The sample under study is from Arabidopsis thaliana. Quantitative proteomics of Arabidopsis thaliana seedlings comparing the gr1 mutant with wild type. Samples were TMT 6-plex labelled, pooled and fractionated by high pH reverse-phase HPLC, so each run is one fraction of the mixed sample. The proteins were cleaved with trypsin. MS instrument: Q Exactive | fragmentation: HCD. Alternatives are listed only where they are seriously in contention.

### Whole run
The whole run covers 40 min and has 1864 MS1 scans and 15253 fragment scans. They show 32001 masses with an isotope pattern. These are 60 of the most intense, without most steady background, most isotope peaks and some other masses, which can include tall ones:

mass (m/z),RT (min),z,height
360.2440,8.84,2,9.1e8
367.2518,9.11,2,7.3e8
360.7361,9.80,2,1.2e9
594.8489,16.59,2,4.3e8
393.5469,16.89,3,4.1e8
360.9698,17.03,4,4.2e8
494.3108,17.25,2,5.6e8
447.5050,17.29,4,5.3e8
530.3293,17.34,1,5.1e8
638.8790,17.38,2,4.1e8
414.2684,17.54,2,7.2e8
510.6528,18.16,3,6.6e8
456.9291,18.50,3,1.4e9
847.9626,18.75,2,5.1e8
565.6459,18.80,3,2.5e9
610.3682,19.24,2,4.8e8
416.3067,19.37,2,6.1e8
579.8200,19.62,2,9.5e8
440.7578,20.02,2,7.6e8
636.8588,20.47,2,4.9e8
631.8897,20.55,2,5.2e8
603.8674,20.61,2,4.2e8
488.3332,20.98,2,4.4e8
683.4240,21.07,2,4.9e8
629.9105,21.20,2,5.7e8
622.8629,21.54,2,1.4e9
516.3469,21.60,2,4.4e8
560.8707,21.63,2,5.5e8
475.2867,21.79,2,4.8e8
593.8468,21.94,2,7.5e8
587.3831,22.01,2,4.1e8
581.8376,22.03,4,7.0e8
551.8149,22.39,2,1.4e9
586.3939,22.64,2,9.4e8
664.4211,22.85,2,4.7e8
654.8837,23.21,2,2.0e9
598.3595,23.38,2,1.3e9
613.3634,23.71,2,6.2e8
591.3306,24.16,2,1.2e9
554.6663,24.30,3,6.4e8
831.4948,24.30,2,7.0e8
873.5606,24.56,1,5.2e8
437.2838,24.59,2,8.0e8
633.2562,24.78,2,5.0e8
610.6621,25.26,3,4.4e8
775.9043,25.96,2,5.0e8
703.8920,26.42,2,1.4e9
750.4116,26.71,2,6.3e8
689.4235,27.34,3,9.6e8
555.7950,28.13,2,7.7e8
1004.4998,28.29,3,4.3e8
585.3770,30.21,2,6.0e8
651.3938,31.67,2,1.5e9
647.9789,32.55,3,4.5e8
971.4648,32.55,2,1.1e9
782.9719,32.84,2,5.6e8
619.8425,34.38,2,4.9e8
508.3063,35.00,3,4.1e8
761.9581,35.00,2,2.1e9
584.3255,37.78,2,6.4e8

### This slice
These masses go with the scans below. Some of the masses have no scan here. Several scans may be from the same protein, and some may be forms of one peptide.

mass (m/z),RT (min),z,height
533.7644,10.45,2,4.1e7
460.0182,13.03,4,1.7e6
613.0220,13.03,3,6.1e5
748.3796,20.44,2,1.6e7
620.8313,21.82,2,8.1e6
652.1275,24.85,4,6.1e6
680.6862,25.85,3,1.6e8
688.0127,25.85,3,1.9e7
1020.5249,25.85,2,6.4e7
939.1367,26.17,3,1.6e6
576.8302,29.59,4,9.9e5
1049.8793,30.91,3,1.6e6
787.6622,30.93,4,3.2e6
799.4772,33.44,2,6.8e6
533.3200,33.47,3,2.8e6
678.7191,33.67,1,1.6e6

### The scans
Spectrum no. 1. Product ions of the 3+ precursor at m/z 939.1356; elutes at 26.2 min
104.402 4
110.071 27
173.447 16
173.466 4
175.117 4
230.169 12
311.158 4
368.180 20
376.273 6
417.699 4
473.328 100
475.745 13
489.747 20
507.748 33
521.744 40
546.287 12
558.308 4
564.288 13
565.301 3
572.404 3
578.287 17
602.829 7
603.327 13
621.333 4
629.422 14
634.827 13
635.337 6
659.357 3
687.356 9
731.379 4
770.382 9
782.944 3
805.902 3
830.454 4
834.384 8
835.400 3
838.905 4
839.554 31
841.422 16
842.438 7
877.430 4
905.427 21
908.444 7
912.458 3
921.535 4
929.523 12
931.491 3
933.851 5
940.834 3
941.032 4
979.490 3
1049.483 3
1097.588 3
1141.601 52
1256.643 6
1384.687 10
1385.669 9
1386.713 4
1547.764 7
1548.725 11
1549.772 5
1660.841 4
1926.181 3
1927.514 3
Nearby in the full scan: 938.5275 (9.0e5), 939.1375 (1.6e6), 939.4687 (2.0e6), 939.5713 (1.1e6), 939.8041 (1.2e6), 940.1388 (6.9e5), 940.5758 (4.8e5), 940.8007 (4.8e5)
Peptide call: [TMT6plex]-AQEEM[Oxidation]AHLLYGADPDVVQPMTVR - confident
Peak assignments:
1141.601	y10
521.744	b7(2+)
110.071	imm(H)
905.427	b6
578.287	b8(2+)
841.422	b6-CH4SO
603.327	y5
634.827	b9(2+)
929.523	y8
230.169	cleaved tag
1384.687	y13
687.356	b4
770.382	b5-CH4SO
834.384	b5
1547.764	y14
1256.643	y11
558.308	b3
731.379	y6
877.430	b14-H2O(2+)
175.117	y1
830.454	y7
1660.841	y15
659.357	a4

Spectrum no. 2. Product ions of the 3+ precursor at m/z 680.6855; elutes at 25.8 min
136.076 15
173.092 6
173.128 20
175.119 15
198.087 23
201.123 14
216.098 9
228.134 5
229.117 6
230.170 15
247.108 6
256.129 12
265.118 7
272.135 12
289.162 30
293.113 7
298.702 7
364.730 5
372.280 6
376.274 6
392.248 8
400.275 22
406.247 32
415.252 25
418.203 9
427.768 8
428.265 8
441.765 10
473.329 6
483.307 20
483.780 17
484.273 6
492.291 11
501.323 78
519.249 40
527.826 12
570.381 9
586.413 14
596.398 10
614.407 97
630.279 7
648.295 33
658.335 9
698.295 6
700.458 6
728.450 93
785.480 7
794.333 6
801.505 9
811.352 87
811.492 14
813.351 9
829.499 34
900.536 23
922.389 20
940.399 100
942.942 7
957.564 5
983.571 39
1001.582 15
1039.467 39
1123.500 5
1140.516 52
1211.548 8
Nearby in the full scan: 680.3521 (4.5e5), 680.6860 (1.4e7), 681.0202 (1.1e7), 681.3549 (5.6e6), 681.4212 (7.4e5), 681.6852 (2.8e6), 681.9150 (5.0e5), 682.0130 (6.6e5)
Peptide call: [TMT6plex]-GITINTATVEYETENR - confident
Peak assignments:
940.399	y7
614.407	b4
728.450	b5
811.352	y6
501.323	b3
1140.516	y9
519.249	y4
1039.467	y8
983.571	b8-H2O
829.499	b6
648.295	y5
289.162	y2
900.536	b7
198.087	internal NT-H2O
400.275	b2
922.389	y7-H2O
483.307	b3-H2O
173.128	internal TV-CO
1001.582	b8
175.119	y1
230.170	cleaved tag
136.076	imm(Y)
586.413	a4
201.123	internal TV
811.492	b6-H2O
272.135	y2-NH3
596.398	b4-H2O
216.098	internal NT
418.203	y3
801.505	a6
1211.548	y10
630.279	y5-H2O
265.118	internal EY-CO
293.113	internal EY
794.333	y6-NH3
372.280	a2
473.329	a3
173.092	internal TA
229.117	internal VE
700.458	a5
228.134	internal IN

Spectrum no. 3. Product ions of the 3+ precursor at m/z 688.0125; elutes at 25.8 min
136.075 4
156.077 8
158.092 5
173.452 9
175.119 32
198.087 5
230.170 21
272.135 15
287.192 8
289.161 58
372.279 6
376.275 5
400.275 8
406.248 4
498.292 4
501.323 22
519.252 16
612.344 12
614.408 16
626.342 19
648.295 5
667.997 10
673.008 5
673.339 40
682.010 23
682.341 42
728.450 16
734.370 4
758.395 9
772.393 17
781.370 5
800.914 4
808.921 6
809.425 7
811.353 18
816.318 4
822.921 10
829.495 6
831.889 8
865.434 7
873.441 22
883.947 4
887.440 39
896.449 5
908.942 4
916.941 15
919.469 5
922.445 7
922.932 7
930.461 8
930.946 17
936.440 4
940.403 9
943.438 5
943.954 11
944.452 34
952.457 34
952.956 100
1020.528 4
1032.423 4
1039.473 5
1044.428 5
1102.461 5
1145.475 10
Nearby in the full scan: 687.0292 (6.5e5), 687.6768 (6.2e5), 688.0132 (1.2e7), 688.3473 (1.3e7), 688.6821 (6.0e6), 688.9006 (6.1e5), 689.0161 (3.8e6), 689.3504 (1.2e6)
Peptide call: not identified

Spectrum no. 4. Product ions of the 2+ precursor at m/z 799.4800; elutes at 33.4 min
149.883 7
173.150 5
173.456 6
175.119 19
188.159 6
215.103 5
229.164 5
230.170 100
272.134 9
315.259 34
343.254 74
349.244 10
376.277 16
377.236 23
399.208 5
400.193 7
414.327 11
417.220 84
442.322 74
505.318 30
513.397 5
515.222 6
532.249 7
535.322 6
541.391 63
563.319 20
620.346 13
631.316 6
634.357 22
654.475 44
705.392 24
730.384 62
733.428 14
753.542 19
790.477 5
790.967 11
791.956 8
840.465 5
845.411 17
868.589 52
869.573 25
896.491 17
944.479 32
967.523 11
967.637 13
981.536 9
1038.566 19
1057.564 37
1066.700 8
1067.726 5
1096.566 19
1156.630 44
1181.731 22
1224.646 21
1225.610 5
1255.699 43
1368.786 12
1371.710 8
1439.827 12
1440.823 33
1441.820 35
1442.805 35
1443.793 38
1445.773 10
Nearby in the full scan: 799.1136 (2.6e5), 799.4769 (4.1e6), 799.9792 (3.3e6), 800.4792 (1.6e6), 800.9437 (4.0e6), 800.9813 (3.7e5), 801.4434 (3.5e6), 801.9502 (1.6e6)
Peptide call: [TMT6plex]-LVVIVDVVDQNR - confident
Peak assignments:
230.170	cleaved tag
417.220	y3
343.254	b1
442.322	b2
541.391	b3
730.384	y6
1156.630	y10
654.475	b4
1255.699	y11
1057.564	y9
315.259	a1
944.479	y8
1181.731	b9
753.542	b5
175.119	y1
845.411	y7
967.637	b7
790.967	parent-NH3(2+)
414.327	a2
272.134	y2-NH3
1066.700	b8
400.193	y3-NH3
532.249	y4
515.222	y4-NH3
631.316	y5
215.103	internal VD
790.477	parent-H2O(2+)
399.208	y3-H2O
513.397	a3

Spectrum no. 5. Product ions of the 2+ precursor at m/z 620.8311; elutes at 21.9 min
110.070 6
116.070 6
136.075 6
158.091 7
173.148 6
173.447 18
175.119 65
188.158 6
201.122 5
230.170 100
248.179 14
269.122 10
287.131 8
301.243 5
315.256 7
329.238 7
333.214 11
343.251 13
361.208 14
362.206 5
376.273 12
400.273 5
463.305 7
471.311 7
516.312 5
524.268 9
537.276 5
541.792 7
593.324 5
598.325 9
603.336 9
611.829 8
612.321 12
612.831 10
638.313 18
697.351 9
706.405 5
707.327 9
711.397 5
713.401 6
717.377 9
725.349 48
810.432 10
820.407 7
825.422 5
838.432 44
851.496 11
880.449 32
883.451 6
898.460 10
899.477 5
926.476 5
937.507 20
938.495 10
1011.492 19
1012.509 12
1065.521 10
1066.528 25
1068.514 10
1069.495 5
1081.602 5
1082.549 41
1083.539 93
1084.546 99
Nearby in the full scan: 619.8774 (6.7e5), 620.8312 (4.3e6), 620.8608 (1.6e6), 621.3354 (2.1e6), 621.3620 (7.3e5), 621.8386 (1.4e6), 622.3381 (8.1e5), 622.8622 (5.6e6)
Peptide call: [TMT6plex]-MYNSLVER - confident
Peak assignments:
230.170	cleaved tag
175.119	y1
725.349	b4
838.432	b5
880.449	y7
1066.528	b7
937.507	b6
638.313	b3
361.208	b1
612.321	parent-NH3(2+)
333.214	a1
810.432	a5
603.336	y5
707.327	b4-H2O
717.377	y6
524.268	b2
697.351	a4
287.131	y2-NH3
611.829	parent-H2O(2+)
158.091	y1-NH3
820.407	b5-H2O
136.075	imm(Y)
516.312	y4

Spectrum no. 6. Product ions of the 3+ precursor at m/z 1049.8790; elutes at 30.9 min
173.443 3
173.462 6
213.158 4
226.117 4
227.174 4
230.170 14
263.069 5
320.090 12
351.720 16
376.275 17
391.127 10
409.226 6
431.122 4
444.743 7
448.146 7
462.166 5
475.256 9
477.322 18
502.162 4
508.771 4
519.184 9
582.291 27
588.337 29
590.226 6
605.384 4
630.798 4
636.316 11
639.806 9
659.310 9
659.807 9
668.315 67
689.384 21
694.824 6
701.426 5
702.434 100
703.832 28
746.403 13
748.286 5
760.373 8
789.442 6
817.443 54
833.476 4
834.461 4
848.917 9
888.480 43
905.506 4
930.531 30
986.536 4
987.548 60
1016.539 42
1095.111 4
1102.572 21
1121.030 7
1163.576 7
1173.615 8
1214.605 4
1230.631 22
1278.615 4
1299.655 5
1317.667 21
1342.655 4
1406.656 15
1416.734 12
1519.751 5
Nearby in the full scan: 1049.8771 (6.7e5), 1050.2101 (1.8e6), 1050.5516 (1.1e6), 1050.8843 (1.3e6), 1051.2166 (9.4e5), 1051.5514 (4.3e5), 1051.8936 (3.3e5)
Peptide call: [TMT6plex]-NMITGAAQM[Oxidation]DGAILVVSGADGPMPQTK[TMT6plex] - confident
Peak assignments:
702.434	y4
987.548	y7
817.443	b6
888.480	b7
1016.539	b8
930.531	y6
588.337	b3
1230.631	y10
1102.572	y8
689.384	b4
1317.667	y11
477.322	y2
376.275	y1
351.720	y4(2+)
1406.656	b12
230.170	cleaved tag
746.403	b5
320.090	internal M[Oxidation]DG
1416.734	y12
391.127	internal QM[Oxidation]D
475.256	b2
1173.615	y9
1163.576	b9
448.146	internal QM[Oxidation]DG
1299.655	y11-H2O
263.069	internal M[Oxidation]D
1519.751	b13
462.166	internal AQM[Oxidation]D
1214.605	b10-CH4SO
605.384	y3
833.476	y5
227.174	internal IL
226.117	internal PQ
1278.615	b10
1342.655	b12-CH4SO
213.158	internal LV

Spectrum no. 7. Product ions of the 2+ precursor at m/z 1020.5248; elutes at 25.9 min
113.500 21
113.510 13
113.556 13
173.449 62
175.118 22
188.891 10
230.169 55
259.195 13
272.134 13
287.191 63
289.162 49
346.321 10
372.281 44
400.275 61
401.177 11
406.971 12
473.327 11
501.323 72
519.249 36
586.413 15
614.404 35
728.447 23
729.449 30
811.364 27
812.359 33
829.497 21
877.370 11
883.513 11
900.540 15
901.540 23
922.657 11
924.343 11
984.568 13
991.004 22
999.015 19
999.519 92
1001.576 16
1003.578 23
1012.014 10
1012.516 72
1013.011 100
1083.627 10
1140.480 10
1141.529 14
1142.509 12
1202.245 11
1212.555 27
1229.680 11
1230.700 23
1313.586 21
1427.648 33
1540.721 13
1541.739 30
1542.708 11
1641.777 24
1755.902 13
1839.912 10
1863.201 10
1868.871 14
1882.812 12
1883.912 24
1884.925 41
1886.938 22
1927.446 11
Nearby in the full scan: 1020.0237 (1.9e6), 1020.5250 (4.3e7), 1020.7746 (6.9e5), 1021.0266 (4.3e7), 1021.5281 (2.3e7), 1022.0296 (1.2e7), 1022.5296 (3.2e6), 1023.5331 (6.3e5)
The same neutral mass as scan 2, at another charge and at about the same time. Recurring here: that scan's b5, b6, b7, b8, y1, y2, y4 and y6.
Peptide call: [TMT6plex]-GITINTATVEYETENR - confident
Peak assignments:
501.323	b3
287.191	b1
400.275	b2
230.169	cleaved tag
289.162	y2
372.281	a2
519.249	y4
614.404	b4
811.364	y6
728.447	b5
175.118	y1
829.497	b6
1001.576	b8
900.540	b7
586.413	a4
272.134	y2-NH3
259.195	a1
984.568	b8-NH3
401.177	y3-NH3
1229.680	b10
883.513	b7-NH3
473.327	a3
1012.014	parent-NH3(2+)
1083.627	b9-NH3

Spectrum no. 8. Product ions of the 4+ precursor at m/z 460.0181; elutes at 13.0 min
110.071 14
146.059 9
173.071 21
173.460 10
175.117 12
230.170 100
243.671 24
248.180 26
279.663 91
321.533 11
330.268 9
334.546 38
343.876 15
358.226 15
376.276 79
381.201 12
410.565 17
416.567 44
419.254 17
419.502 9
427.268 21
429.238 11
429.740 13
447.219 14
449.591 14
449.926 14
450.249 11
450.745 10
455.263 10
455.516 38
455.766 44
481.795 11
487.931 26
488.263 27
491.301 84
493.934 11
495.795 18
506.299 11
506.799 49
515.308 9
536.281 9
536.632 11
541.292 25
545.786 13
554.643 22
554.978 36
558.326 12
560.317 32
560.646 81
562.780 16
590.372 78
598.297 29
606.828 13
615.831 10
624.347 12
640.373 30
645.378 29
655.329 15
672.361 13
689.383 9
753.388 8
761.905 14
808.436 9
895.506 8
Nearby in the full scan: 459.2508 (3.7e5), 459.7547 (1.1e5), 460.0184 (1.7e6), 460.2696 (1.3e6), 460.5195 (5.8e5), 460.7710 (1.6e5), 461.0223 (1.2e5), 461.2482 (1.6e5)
Peptide call: [TMT6plex]-RGDNK[TMT6plex]W[Dioxidation]VDK[TMT6plex] - fairly confident
Peak assignments:
230.170	cleaved tag
279.663	b3(2+)
491.301	y2
376.276	y1
590.372	y3
506.799	b5-NH3(2+)
455.766	parent-NH3(4+)
416.567	b6(3+)
455.516	parent-H2O(4+)
640.373	y6(2+)
488.263	b8(3+)+i
487.931	b8(3+)
541.292	b3-NH3
343.876	b5(3+)
655.329	b4-NH3
449.926	b7(3+)+i
449.591	b7(3+)
672.361	b4
624.347	b6(2+)
615.831	b6-NH3(2+)
808.436	y4
515.308	b5(2+)

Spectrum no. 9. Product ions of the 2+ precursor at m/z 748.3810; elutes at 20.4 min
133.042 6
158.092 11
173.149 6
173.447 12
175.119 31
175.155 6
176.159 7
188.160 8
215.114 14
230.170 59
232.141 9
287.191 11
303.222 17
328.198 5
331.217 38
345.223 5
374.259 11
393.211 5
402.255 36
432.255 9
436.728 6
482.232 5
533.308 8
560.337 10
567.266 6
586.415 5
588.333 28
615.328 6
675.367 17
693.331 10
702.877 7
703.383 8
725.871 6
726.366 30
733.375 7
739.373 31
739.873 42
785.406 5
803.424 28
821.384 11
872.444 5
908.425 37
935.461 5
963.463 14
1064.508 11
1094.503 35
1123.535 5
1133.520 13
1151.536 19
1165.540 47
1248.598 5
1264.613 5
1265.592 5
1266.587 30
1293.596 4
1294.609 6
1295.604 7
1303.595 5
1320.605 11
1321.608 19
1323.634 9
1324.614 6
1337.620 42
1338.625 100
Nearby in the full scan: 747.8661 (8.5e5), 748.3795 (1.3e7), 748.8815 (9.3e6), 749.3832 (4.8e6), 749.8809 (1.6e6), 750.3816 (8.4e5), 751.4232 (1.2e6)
Peptide call: [TMT6plex]-TAWSQC[Carbamidomethyl]TSIGR - confident
Peak assignments:
230.170	cleaved tag
1165.540	y10
739.873	parent-NH3(2+)
331.217	b1
908.425	y8
402.255	b2
1094.503	y9
175.119	y1
739.373	parent-H2O(2+)
803.424	b5
588.333	b3
1151.536	b8
675.367	b4
303.222	a1
963.463	b6
215.114	y2-NH3
1133.520	b8-H2O
374.259	a2
821.384	y7
158.092	y1-NH3
1064.508	b7
560.337	a3
693.331	y6
432.255	y4
232.141	y2
533.308	y5
133.042	imm(C(cam))
1123.535	a8
935.461	a6
345.223	y3
1264.613	b9
328.198	y3-NH3
785.406	b5-H2O

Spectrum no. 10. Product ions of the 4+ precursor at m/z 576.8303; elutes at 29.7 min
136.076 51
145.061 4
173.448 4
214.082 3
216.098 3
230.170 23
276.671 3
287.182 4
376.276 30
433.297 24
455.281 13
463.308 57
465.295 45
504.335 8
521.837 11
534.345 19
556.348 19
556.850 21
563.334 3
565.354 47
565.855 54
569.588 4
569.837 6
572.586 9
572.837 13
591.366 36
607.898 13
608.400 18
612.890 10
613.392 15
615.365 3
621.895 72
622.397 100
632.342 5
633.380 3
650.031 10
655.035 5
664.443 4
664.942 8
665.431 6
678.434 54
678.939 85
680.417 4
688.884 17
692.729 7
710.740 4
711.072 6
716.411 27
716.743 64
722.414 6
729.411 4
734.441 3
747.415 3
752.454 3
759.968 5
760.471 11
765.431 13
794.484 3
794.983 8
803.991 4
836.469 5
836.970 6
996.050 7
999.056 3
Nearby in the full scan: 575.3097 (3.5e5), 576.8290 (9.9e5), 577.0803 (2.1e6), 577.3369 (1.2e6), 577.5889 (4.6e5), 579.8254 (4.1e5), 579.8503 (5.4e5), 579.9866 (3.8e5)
Peptide call: [TMT6plex]-GPAPLSLALAHADIDEAGK[TMT6plex] - fairly confident
Peak assignments:
376.276	y1
433.297	y2
230.170	cleaved tag
455.281	b3
504.335	y3
836.970	b15(2+)+i
722.414	b13(2+)
665.431	b5
836.469	b15(2+)
734.441	b6-H2O
752.454	b6
615.365	y4-H2O
633.380	y4

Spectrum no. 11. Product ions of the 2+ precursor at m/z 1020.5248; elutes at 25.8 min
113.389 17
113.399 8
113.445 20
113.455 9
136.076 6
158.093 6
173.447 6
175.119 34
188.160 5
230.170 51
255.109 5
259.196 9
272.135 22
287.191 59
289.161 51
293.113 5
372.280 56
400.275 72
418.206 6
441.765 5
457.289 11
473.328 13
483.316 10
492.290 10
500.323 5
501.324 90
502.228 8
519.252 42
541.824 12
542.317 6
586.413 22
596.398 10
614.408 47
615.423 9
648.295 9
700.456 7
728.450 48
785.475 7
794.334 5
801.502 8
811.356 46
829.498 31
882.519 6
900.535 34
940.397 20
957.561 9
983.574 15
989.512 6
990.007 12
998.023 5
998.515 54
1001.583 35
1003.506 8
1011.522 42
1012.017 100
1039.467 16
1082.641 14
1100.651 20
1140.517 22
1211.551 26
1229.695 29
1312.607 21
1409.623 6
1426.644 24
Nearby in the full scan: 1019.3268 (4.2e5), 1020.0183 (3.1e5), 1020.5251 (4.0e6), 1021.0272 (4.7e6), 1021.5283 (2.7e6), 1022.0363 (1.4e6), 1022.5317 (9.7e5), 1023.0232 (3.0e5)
Same precursor as scan 7 and at about the same time. The peaks in common include that scan's b6, b7, b8, b10, y1, y2, y4 and y6.
Peptide call: [TMT6plex]-GITINTATVEYETENR - confident
Peak assignments:
1012.017	parent-NH3(2+)
501.324	b3
400.275	b2
287.191	b1
372.280	a2
230.170	cleaved tag
289.161	y2
728.450	b5
614.408	b4
811.356	y6
519.252	y4
1011.522	parent-H2O(2+)
1001.583	b8
900.535	b7
175.119	y1
829.498	b6
1229.695	b10
1211.551	y10
1426.644	y12
272.135	y2-NH3
1140.517	y9
586.413	a4
1312.607	y11
940.397	y7
1100.651	b9
1039.467	y8
983.574	b8-H2O
1082.641	b9-H2O
473.328	a3
596.398	b4-H2O
483.316	b3-H2O
648.295	y5
259.196	a1
801.502	a6
502.228	y4-NH3
700.456	a5
882.519	b7-H2O
136.076	imm(Y)
1409.623	y12-NH3
158.093	y1-NH3
418.206	y3
293.113	internal EY
794.334	y6-NH3

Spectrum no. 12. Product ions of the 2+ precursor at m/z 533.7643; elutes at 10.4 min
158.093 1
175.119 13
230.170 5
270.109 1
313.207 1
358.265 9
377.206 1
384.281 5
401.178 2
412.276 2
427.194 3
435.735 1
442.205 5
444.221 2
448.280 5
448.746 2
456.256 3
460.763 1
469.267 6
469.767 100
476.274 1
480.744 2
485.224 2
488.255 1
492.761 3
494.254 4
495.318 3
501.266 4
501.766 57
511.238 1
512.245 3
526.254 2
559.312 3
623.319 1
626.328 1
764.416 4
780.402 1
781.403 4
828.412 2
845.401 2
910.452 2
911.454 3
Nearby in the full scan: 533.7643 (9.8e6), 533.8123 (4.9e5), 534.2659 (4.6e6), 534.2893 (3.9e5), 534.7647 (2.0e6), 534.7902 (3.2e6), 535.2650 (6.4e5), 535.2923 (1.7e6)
Peptide call: [TMT6plex]-M[Oxidation]VM[Oxidation]PGDR - fairly confident
Peak assignments:
501.766	parent-CH4SO(2+)
175.119	y1
230.170	cleaved tag
448.280	a2
427.194	y4-NH3
559.312	b3-CH4SO
444.221	y4
828.412	b6-CH4SO
412.276	b2-CH4SO
626.328	y6-CH4SO
476.274	b2
158.093	y1-NH3
377.206	b1

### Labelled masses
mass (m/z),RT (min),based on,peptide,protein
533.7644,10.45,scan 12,[TMT6plex]-M[Oxidation]VM[Oxidation]PGDR,TUFA
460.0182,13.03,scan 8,[TMT6plex]-RGDNK[TMT6plex]W[Dioxidation]VDK[TMT6plex],TUFA
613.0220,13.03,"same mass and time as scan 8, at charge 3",[TMT6plex]-RGDNK[TMT6plex]W[Dioxidation]VDK[TMT6plex],TUFA
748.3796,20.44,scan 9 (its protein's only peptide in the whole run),[TMT6plex]-TAWSQC[Carbamidomethyl]TSIGR,CATHB2 (rests on one peptide)
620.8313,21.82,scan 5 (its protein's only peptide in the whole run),[TMT6plex]-MYNSLVER,TIM9 (rests on one peptide)
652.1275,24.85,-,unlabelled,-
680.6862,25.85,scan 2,[TMT6plex]-GITINTATVEYETENR,TUFA
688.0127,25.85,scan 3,unlabelled,-
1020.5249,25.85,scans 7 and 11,[TMT6plex]-GITINTATVEYETENR,TUFA
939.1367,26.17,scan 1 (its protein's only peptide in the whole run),[TMT6plex]-AQEEM[Oxidation]AHLLYGADPDVVQPMTVR,ESM1 (rests on one peptide)
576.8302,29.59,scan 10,[TMT6plex]-GPAPLSLALAHADIDEAGK[TMT6plex],petC
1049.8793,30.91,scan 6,[TMT6plex]-NMITGAAQM[Oxidation]DGAILVVSGADGPMPQTK[TMT6plex],TUFA
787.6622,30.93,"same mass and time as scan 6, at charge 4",[TMT6plex]-NMITGAAQM[Oxidation]DGAILVVSGADGPMPQTK[TMT6plex],TUFA
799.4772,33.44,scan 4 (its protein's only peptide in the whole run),[TMT6plex]-LVVIVDVVDQNR,RPL14A (or a close relative) (rests on one peptide)
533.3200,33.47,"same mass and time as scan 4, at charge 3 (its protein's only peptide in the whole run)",[TMT6plex]-LVVIVDVVDQNR,RPL14A (or a close relative) (rests on one peptide)
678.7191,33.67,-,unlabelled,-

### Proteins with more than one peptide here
- Scans 2, 6, 7, 8, 11 and 12: 4 peptides of Elongation factor Tu, chloroplastic (TUFA, P17745). These scans cover residues 127-142, 158-184, 257-265 and 432-438 of its 476 residues.